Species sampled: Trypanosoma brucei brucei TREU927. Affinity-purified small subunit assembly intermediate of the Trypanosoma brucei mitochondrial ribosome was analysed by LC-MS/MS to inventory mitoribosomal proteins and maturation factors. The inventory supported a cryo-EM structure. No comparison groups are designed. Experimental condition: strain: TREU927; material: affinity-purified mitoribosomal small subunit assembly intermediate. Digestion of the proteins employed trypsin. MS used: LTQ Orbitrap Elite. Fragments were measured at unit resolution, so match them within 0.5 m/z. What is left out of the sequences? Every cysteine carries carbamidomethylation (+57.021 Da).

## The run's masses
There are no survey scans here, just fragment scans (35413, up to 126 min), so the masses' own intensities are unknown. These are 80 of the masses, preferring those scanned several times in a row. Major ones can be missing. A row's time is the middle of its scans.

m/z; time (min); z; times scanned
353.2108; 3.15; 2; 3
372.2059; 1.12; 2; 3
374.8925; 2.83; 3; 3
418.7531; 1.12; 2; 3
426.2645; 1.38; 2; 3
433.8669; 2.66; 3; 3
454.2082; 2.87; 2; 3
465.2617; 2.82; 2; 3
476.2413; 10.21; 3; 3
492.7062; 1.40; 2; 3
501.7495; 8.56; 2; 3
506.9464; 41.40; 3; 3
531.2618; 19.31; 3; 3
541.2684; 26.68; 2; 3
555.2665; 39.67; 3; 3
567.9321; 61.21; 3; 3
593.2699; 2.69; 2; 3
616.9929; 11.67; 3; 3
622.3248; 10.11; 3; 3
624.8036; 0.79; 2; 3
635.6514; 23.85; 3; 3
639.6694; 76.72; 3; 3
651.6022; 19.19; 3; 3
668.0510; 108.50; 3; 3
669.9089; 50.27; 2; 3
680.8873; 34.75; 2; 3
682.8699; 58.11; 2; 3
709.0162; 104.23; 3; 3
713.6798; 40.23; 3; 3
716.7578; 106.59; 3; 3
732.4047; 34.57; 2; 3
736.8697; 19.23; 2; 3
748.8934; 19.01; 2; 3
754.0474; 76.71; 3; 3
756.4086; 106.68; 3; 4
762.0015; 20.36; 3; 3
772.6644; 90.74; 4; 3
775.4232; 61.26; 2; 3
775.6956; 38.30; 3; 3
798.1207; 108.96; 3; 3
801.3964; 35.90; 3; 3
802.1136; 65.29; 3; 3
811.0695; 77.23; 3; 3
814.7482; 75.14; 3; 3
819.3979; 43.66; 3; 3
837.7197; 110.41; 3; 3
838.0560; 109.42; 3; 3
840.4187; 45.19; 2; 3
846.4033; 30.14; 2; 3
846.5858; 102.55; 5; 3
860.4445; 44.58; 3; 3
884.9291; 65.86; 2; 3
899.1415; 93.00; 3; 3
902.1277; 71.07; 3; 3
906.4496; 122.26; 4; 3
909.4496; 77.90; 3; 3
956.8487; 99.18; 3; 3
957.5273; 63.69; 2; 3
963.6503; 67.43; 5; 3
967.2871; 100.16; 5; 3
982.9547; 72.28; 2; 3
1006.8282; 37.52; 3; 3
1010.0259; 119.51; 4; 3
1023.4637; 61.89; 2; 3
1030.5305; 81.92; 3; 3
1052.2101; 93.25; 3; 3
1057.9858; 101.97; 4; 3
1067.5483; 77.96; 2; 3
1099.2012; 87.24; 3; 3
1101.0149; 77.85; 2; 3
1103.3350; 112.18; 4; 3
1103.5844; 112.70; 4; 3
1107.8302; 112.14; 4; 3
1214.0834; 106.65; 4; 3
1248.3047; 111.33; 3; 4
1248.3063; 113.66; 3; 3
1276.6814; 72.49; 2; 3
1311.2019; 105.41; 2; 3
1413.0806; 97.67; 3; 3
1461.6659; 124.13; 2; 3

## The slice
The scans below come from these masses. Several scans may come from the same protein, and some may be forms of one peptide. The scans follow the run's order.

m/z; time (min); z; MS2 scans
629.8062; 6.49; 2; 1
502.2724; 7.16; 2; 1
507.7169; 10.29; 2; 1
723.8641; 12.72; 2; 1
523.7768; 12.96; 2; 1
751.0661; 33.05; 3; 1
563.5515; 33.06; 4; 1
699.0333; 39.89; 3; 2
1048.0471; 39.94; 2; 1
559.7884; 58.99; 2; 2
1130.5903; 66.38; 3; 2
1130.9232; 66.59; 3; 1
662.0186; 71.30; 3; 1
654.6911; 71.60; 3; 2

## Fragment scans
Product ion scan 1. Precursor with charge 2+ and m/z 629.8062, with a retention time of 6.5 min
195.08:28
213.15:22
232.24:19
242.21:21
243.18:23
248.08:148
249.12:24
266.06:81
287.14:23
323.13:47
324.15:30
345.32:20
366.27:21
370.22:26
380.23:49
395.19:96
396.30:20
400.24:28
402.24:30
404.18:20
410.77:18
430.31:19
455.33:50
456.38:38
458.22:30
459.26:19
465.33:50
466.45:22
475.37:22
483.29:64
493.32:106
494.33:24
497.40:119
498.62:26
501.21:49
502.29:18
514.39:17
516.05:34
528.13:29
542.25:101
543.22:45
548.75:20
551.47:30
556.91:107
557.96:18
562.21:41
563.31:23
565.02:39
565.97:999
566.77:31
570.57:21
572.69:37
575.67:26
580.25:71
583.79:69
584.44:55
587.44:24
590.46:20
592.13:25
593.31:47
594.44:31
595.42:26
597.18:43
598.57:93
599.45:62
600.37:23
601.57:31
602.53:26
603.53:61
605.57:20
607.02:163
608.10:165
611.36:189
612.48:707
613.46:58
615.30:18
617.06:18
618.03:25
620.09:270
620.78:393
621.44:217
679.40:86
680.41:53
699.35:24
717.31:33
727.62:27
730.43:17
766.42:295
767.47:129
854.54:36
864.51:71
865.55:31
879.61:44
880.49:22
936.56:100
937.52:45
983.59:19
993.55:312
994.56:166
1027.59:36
Best candidate: GAHGGISHFYGR
Confidence: 0.99
What each peak is: y2 (232.24); b3-H2O (248.08); b3 (266.06); b4 (323.13); b5 (380.23); y3 (395.19); y3 13C (396.30); a6 (465.33); b6-H2O (475.37); b6 (493.32); b6 13C (494.33); y9^2 (497.40); y4 (542.25); y4 13C (543.22); y10-H2O^2 (556.91); y10^2 (565.97); b7 (580.25); prec-H2O^2 (620.78); y5 (679.40); b8-H2O (699.35); b8 (717.31); y6 (766.42); y6 13C (767.47); b9 (864.51); b9 13C (865.55); y8 (936.56); y8 13C (937.52); y9 (993.55); y9 13C (994.56); b10 (1027.59)

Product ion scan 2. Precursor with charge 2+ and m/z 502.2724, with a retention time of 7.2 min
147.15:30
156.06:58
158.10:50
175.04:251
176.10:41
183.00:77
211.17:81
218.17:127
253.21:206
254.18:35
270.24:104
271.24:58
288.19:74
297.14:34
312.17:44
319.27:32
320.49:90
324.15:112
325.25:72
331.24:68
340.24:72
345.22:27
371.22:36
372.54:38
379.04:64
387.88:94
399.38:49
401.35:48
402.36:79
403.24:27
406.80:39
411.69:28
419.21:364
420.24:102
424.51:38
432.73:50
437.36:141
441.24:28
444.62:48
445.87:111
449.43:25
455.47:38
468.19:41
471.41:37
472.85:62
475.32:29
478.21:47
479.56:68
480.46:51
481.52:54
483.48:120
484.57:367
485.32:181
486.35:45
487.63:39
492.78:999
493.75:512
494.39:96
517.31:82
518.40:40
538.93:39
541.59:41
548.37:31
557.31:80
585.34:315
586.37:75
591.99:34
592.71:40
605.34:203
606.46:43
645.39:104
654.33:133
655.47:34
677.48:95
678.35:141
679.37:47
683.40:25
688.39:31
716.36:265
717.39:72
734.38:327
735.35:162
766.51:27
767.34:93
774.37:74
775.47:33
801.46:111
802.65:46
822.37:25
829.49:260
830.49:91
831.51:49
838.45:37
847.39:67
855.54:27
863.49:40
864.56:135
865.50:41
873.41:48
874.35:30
Best candidate: LREGEMLR
Confidence: 0.99
What each peak is: y1-NH3 (158.10); y1 (175.04); b2-NH3 (253.21); b2 (270.24); y2 (288.19); a3 (371.22); y3 (419.21); y3 13C (420.24); y7^2 (445.87); prec-H2O^2 (492.78); y4 (548.37); b5 (585.34); b5 13C (586.37); y5 (605.34); y5 13C (606.46); b6 (716.36); y6 (734.38); y6 13C (735.35); a7 (801.46); b7 (829.49); b7 13C (830.49); y7-NH3 (873.41); y7-NH3 13C (874.35)

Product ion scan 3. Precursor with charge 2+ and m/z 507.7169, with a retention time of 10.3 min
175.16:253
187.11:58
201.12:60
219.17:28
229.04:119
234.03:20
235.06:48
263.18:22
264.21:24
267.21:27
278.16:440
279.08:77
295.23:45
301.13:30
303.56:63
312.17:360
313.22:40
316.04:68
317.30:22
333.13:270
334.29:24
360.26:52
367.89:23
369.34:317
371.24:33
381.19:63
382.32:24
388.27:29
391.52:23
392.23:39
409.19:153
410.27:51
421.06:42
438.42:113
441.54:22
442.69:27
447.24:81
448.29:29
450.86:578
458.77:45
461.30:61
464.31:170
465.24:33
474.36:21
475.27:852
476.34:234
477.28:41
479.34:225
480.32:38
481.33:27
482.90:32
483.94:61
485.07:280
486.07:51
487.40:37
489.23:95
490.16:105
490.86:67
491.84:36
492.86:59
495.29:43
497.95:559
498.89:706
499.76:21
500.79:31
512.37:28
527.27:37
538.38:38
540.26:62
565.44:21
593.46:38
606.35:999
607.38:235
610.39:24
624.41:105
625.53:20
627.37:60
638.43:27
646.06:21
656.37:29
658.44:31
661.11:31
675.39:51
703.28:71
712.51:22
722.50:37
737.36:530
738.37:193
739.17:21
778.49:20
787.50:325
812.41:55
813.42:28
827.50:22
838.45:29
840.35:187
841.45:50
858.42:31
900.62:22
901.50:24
Best candidate: GGYMMYHR
Confidence: 0.99
What each peak is: y1 (175.16); b3 (278.16); y2 (312.17); y5^2 (369.34); b4 (409.19); b4 13C (410.27); y6^2 (450.86); y3 (475.27); y3 13C (476.34); y7^2 (479.34); prec-H2O^2 (498.89); b5 (540.26); y4 (606.35); y4 13C (607.38); b6 (703.28); y5 (737.36); y5 13C (738.37); b7 (840.35); b7 13C (841.45)

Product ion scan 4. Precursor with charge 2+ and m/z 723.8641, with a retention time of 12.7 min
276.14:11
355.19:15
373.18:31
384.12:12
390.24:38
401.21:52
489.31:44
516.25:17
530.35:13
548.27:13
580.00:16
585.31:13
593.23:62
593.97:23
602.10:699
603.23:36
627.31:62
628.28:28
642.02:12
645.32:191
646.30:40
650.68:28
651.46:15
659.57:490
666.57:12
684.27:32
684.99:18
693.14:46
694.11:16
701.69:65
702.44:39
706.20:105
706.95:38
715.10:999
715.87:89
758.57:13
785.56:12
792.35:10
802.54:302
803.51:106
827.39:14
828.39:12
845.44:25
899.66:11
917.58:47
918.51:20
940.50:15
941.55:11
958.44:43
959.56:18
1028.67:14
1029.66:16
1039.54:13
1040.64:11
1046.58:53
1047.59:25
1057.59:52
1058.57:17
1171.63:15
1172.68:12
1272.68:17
Best candidate: EDREDTVLVNTR
Confidence: 0.99
What each peak is: y3 (390.24); b3 (401.21); y4 (489.31); y10^2 (602.10); b5-H2O (627.31); b5 (645.32); b5 13C (646.30); y11^2 (659.57); prec-H2O^2 (715.10); y7 (802.54); y7 13C (803.51); b7 (845.44); y8 (917.58); y8 13C (918.51); b8 (958.44); b8 13C (959.56); y9 (1046.58); y9 13C (1047.59); b9 (1057.59); b9 13C (1058.57); b10 (1171.63); b10 13C (1172.68); b11 (1272.68)

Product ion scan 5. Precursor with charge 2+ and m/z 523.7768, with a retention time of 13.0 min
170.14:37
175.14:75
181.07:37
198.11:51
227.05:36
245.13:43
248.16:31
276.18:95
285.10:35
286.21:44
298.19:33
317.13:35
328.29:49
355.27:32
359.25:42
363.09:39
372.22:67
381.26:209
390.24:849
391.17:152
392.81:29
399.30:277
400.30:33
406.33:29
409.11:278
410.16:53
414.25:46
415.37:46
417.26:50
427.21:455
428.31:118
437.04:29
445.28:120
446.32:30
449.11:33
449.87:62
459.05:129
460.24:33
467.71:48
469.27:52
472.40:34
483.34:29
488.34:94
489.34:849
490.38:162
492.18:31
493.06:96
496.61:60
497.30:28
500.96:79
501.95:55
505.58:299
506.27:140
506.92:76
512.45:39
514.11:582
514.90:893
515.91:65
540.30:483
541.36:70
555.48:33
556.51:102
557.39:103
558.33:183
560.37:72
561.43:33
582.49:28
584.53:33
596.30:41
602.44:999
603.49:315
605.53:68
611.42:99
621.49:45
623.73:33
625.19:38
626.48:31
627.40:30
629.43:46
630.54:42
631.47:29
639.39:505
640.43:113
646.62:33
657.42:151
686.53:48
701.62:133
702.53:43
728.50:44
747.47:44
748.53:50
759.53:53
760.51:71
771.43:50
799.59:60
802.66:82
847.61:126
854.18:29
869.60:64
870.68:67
Against scan 4, the neutral mass is about 400.17 Da lighter. Shared peaks include scan 4's y3, y4 and y7. Moved by the same mass: scan 4's b5 to 245.13 (b2 here), b7 to 445.28 (b4 here), b8 to 558.33 (b5 here), b9 to 657.42 (b6 here), b10 to 771.43 (b7 here).
Best candidate: EDTVLVNTR
Confidence: 0.99
What each peak is: y1 (175.14); b2-H2O (227.05); b2 (245.13); y2 (276.18); y3-H2O (372.22); y3 (390.24); y3 13C (391.17); b4-H2O (427.21); b4-H2O 13C (428.31); b4 (445.28); b4 13C (446.32); y4 (489.34); y4 13C (490.38); prec-H2O^2 (514.90); b5-H2O (540.30); b5-H2O 13C (541.36); b5 (558.33); y5 (602.44); y5 13C (603.49); b6-H2O (639.39); b6-H2O 13C (640.43); b6 (657.42); y6 (701.62); y6 13C (702.53); b7 (771.43); y7 (802.66)

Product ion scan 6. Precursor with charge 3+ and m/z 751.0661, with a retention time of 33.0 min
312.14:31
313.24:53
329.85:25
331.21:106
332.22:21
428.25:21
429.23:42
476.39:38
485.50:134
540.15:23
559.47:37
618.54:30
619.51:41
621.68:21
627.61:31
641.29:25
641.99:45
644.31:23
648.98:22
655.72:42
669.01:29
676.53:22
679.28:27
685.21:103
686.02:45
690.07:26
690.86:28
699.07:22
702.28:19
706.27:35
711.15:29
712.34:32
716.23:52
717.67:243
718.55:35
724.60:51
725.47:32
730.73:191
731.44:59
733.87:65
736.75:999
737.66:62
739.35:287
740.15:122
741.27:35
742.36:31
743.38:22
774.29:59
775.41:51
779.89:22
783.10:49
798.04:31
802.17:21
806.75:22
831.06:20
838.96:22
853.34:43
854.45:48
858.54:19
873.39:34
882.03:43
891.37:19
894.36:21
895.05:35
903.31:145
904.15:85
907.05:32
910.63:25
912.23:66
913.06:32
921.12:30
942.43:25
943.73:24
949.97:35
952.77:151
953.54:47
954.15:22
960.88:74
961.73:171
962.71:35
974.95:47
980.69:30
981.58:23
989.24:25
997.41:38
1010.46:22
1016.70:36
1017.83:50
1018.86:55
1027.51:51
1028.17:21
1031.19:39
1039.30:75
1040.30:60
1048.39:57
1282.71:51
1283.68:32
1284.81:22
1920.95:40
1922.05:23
Best candidate: TPMVEEVRPNEPITLVDRR
Confidence: 0.99
What each peak is: b3-H2O (312.14); y2 (331.21); y3-H2O (428.25); y8^2 (485.50); b11^2 (641.99); y17^3 (685.21); y18^3 (717.67); y13^2 (783.10); b16^2 or y15-H2O^2 (903.31); y15^2 (912.23); b8 (942.43); y16^2 (961.73); b11 (1282.71); b11 13C (1283.68); b17 (1920.95)

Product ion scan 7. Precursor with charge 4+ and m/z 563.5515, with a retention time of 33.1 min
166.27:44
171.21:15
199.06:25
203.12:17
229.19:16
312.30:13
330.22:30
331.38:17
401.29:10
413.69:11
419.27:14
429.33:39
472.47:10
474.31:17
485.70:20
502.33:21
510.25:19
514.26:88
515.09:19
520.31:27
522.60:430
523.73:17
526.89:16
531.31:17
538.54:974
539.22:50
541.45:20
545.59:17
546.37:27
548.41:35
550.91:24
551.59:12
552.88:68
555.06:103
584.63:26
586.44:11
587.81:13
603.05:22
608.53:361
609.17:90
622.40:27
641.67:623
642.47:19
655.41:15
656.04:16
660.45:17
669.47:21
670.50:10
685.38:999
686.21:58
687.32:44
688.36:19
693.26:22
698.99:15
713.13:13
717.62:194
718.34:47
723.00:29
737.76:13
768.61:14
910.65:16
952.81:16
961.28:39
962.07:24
Best candidate: TPMVEEVRPNEPITLVDRR
Confidence: 0.99
What each peak is: b2 (199.06); b3 (330.22); b9^2 (520.31); y13^3 (522.60); y15^3 (608.53); y16^3 or b11^2 (641.67); b6-H2O (669.47); b6-H2O 13C (670.50); y17^3 (685.38); y18^3 (717.62); b17^2 (961.28)

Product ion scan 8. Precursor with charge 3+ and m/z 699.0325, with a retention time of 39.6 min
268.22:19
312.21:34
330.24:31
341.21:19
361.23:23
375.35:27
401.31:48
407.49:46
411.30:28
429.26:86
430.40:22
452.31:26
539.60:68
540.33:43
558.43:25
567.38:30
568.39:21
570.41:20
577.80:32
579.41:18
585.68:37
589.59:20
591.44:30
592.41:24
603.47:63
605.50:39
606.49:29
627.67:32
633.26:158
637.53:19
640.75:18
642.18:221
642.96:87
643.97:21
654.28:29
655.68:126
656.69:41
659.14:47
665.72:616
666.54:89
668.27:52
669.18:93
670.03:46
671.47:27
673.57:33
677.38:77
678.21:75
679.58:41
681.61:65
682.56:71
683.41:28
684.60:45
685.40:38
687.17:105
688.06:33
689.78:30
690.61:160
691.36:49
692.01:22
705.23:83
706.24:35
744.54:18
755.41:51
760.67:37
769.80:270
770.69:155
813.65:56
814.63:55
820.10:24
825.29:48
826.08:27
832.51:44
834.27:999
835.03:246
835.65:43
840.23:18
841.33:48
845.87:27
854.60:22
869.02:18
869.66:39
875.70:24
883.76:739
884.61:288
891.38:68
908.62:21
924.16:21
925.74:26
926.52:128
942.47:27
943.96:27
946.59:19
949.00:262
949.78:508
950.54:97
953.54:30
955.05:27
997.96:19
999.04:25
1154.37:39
Compared with scan 6, this peptide measures about 156.10 Da lighter. Shared peaks include scan 6's b11^2. Shifted by that mass, divided by the ion's charge: scan 6's y13^2 to 705.23 (y12^2 here), y15^2 to 834.27 (y14^2 here), y16^2 to 883.76 (y15^2 here), y18^3 to 665.72 (y17^3 here).
Best candidate: TPMVEEVRPNEPITLVDR
Confidence: 0.99
What each peak is: b3 (330.24); b4 (429.26); b4 13C (430.40); y5 (603.47); b11^2 (642.18); y11^2 (655.68); y17^3 (665.72); b6-H2O (669.18); b6-H2O 13C (670.03); b6 (687.17); b6 13C (688.06); b12^2 (690.61); y12^2 (705.23); y13^2 (769.80); y14^2 (834.27); y15^2 (883.76); y16^2 (949.00)

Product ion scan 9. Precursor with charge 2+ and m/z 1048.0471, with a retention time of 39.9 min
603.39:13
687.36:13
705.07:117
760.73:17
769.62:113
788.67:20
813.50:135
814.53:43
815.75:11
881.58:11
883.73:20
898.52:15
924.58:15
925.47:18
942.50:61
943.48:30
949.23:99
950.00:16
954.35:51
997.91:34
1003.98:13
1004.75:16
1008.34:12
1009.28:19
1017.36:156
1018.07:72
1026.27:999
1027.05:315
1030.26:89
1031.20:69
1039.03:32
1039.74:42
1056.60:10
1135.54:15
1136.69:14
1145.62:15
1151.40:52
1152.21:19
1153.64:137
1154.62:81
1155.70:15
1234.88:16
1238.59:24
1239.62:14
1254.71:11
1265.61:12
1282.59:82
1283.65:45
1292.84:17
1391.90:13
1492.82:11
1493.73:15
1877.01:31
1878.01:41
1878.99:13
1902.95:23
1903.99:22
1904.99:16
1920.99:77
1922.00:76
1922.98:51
Same neutral mass as scan 8, in a different charge state and at about the same time. Shared peaks include that scan's y5, y12^2, y13^2, y15^2 and y16^2.
Best candidate: TPMVEEVRPNEPITLVDR
Confidence: 0.99
What each peak is: y5 (603.39); y12^2 (705.07); y13^2 (769.62); y7 (813.50); y7 13C (814.53); y15^2 (883.73); y16^2 (949.23); prec-H2O^2 (1039.03); y10 (1153.64); y10 13C (1154.62); b11 (1282.59); b11 13C (1283.65); b17-H2O (1902.95); b17 (1920.99); b17 13C (1922.00)

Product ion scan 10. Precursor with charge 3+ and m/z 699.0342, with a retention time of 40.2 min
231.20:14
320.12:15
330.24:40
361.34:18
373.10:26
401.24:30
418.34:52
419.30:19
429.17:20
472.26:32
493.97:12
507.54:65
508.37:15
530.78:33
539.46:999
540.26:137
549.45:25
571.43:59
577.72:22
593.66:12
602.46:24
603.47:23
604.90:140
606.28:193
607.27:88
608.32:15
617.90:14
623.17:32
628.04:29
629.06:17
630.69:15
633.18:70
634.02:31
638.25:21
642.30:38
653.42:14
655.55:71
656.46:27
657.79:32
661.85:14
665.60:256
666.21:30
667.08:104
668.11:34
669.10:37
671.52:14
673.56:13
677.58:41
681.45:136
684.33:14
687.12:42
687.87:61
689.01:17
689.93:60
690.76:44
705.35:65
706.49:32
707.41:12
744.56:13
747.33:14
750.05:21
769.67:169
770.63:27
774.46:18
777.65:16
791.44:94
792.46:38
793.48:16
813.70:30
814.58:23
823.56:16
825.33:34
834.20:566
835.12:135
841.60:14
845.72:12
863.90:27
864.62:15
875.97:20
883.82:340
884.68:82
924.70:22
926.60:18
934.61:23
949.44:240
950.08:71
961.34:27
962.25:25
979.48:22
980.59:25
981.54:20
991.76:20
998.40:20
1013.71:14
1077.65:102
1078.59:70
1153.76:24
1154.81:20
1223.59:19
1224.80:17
Same neutral mass as scan 9, in a different charge state and at about the same time. The peaks in common include that scan's y13^2, y15^2 and y16^2.
Best candidate: TPMVEEVRPNEPITLVDR
Confidence: 0.99
What each peak is: b3 (330.24); y11^2 (655.55); y17^3 (665.60); b12-H2O^2 (681.45); y13^2 (769.67); y14^2 (834.20); y15^2 (883.82); y16^2 (949.44)

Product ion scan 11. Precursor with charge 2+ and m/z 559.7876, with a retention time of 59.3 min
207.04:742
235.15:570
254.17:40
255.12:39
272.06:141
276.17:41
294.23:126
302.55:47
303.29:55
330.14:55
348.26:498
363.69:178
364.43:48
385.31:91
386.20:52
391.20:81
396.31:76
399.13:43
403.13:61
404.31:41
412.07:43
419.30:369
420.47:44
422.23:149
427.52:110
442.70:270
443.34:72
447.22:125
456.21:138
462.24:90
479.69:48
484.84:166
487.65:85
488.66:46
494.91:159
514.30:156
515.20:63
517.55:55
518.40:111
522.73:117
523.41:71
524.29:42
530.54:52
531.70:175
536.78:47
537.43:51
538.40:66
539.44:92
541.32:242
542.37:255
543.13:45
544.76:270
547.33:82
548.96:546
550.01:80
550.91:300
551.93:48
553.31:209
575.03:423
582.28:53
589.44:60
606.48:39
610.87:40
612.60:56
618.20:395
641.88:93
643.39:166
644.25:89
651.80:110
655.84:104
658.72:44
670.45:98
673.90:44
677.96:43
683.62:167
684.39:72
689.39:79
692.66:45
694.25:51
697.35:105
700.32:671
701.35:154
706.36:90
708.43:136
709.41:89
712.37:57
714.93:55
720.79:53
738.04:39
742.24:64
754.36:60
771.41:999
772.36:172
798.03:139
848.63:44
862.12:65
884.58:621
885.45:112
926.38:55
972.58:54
Best candidate: SFIAFMQFK
Confidence: 0.99
What each peak is: a2 (207.04); b2 (235.15); y2-H2O (276.17); y2 (294.23); b3-H2O (330.14); b3 (348.26); b4 (419.30); b4 13C (420.47); y3 (422.23); prec-H2O^2 (550.91); y4 (553.31); b6 (697.35); y5 (700.32); y5 13C (701.35); y6-NH3 (754.36); y6 (771.41); y6 13C (772.36); y7 (884.58); y7 13C (885.45); b8 (972.58)

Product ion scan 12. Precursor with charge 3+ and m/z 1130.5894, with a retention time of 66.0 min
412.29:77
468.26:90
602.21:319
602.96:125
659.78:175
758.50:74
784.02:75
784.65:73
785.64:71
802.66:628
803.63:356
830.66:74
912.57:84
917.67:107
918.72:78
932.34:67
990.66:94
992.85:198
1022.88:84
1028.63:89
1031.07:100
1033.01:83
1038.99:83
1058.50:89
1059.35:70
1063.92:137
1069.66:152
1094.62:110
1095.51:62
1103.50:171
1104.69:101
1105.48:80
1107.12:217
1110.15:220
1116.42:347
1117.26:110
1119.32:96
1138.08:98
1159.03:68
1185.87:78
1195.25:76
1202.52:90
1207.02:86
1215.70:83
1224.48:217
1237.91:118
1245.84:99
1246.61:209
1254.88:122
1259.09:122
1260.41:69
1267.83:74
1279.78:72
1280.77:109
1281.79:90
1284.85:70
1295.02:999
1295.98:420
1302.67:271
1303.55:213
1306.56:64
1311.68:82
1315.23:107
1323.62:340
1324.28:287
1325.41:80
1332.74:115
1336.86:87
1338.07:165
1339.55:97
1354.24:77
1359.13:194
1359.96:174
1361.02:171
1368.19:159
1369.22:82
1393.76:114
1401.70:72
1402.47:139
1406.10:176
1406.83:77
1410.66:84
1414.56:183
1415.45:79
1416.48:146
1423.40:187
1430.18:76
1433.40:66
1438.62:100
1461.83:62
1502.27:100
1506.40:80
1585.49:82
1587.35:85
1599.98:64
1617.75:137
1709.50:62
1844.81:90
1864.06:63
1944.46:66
Best candidate: AITELQASELEGATLFLREDREDTVLVNTR
Confidence: 0.90
What each peak is: y5 (602.21); y7 (802.66); y7 13C (803.63); y15^2 (932.34); y17^2 or b28^3 (1038.99); b20^2 (1094.62); y19^2 (1103.50); y29^3 (1107.12); y10 (1202.52); b12-H2O or y21^2 (1224.48); y22-H2O^2 (1279.78); b23^2 (1295.02); y23-NH3^2 or y23-H2O^2 (1323.62); y24^2 (1368.19); b14 (1414.56); b14 13C (1415.45)

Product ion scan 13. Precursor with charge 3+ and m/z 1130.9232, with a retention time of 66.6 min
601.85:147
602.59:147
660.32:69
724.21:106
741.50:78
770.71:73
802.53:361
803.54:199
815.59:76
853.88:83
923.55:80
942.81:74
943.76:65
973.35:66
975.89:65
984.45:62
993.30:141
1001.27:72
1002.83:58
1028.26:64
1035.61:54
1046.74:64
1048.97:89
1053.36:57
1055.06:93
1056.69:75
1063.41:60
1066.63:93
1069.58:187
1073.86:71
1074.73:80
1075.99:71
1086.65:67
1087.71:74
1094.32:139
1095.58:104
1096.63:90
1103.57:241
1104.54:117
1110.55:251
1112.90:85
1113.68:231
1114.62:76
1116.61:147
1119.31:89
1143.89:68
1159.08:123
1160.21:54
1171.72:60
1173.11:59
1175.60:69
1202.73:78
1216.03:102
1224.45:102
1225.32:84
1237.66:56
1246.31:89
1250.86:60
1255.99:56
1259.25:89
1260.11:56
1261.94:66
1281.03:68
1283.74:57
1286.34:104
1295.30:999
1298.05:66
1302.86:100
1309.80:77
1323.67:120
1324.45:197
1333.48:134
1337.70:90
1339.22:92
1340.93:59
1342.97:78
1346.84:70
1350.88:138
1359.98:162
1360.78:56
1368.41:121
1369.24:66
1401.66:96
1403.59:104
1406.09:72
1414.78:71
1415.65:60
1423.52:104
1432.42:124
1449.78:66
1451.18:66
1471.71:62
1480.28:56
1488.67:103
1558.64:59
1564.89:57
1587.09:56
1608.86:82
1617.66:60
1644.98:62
Best candidate: unknown

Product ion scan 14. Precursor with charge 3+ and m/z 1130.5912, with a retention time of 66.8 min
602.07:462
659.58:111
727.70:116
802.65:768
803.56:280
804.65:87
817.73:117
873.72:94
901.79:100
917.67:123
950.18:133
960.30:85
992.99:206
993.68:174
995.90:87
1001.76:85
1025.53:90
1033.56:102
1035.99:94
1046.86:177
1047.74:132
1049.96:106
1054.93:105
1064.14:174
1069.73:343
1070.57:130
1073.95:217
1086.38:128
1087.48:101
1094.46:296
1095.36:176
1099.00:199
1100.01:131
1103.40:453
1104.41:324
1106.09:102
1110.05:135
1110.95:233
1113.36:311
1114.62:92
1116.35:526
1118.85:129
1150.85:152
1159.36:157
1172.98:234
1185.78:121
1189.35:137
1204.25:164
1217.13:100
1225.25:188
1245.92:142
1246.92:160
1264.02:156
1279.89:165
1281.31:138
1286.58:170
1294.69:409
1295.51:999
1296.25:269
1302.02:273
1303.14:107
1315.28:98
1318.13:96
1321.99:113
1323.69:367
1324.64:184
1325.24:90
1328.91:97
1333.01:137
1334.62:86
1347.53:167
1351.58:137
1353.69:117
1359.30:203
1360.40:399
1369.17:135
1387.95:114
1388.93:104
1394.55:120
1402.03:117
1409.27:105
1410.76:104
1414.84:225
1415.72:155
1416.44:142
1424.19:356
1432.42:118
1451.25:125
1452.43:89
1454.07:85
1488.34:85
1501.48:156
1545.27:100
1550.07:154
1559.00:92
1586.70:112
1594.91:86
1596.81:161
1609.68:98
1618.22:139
Same precursor as scan 12. The peaks in common include scan 12's b14, b23^2, y7 and y19^2.
Best candidate: AITELQASELEGATLFLREDREDTVLVNTR
Confidence: 0.85
What each peak is: y10^2 (602.07); y7 (802.65); y7 13C (803.56); y8 (917.67); y19^2 (1103.40); b21^2 (1172.98); b11 (1185.78); b23^2 (1294.69); b14 (1414.84); b14 13C (1415.72); b26^2 (1451.25); y26^2 (1488.34)

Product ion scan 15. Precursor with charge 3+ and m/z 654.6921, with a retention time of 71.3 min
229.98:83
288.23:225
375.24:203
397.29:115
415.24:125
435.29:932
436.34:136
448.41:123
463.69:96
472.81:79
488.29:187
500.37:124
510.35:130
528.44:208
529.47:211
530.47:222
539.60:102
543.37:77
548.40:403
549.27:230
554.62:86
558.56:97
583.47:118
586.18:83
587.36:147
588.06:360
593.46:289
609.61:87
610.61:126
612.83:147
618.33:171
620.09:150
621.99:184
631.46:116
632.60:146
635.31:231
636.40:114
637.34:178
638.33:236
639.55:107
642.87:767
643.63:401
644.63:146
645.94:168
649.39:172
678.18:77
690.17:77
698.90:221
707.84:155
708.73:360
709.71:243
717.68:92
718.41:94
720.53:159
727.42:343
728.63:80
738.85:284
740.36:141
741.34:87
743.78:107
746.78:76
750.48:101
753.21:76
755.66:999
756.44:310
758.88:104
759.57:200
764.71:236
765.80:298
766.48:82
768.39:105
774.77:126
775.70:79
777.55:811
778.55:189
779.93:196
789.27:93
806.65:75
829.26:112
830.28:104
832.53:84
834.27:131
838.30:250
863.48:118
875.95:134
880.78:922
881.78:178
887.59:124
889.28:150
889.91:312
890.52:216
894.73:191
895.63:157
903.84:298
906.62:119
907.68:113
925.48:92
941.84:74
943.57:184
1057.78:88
Best candidate: AITELQASELEGATLFLR
Confidence: 0.99
What each peak is: y2 (288.23); b4 (415.24); y3 (435.29); y3 13C (436.34); y9^2 or b5-H2O (510.35); y4 (548.40); b11^2 (593.46); y11^2 (618.33); b12^2 (621.99); b6-H2O (638.33); y5 (649.39); b14^2 (707.84); y6 (720.53); b7 (727.42); b15-H2O^2 (755.66); y7 (777.55); y7 13C (778.55); y16^2 (889.91); b17^2 (894.73); y8 (906.62); b9 (943.57)

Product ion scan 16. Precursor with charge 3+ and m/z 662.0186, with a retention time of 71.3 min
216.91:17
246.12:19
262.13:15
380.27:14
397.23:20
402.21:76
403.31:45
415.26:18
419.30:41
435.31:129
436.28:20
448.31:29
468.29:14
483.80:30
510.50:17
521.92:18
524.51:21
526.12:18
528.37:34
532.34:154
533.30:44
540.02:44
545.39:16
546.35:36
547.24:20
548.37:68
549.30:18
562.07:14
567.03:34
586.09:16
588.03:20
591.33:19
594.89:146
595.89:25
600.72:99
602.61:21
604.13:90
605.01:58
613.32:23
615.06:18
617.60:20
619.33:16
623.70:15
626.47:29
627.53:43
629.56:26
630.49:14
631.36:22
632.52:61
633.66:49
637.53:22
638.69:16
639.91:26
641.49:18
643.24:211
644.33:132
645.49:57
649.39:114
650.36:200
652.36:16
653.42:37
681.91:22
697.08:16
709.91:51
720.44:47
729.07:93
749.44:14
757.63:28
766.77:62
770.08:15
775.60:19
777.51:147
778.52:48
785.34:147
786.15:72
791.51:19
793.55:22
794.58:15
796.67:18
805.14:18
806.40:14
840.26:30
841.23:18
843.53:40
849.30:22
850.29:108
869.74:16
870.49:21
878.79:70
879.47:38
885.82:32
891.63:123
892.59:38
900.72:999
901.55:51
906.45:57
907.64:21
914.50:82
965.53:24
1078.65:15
Relative to scan 15, this peptide measures about 21.98 Da heavier. Recurring here: that scan's y3, y4, y5, y6, y7 and y8. Moved by the same mass, divided by the ion's charge: scan 15's b9 to 965.53, b11^2 to 604.13, y16^2 to 900.72.
Best candidate: AITELQASELEGATLFLR and a sodium ion in place of a proton (+21.982 Da), position not fixed by the fragments
Confidence: 0.90
What each peak is: b4-H2O (397.23); y3 (435.31); y3 13C (436.28); b5 (528.37); y4 (548.37); y4 13C (549.30); b11^2 (604.13); y5-H2O (631.36); y5 (649.39); y6 (720.44); y13^2 (729.07); y7 (777.51); y7 13C (778.52); y14^2 (785.34); y15^2 (850.29); y16-H2O^2 (891.63); y16^2 (900.72); y8 (906.45); y8 13C (907.64); b9 (965.53)

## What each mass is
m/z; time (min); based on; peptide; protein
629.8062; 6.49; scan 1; GAHGGISHFYGR; Tb03.26J7.200
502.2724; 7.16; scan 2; LREGEMLR; Tb03.26J7.200
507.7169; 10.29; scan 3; GGYMMYHR; Tb03.26J7.200
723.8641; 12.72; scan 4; EDREDTVLVNTR; RNA-binding protein, putative (Q389P7)
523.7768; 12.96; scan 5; EDTVLVNTR; RNA-binding protein, putative (Q389P7)
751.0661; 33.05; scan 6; TPMVEEVRPNEPITLVDRR; Tb03.26J7.200
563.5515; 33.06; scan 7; TPMVEEVRPNEPITLVDRR; Tb03.26J7.200
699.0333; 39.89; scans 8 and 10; TPMVEEVRPNEPITLVDR; Tb03.26J7.200
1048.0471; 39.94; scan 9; TPMVEEVRPNEPITLVDR; Tb03.26J7.200
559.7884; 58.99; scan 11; SFIAFMQFK; Tb03.26J7.200
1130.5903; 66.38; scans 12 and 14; AITELQASELEGATLFLREDREDTVLVNTR; RNA-binding protein, putative (Q389P7)
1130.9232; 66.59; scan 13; unlabelled; -
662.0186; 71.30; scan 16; AITELQASELEGATLFLR + a sodium ion in place of a proton (+21.982 Da) (site open); RNA-binding protein, putative (Q389P7)
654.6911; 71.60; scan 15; AITELQASELEGATLFLR; RNA-binding protein, putative (Q389P7)

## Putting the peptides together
- Scans 1, 2, 3, 6, 7, 8, 9, 10 and 11: 6 peptides of Uncharacterized protein (Tb03.26J7.200, Q580M9). These scans cover residues 10-17, 30-60, 90-97 and 107-115 of its 193 residues.
- Scans 4, 5, 12, 14, 15 and 16: 4 peptides of RNA-binding protein, putative (Tb10.406.0050, Q389P7). These scans cover residues 242-271 of its 320 residues.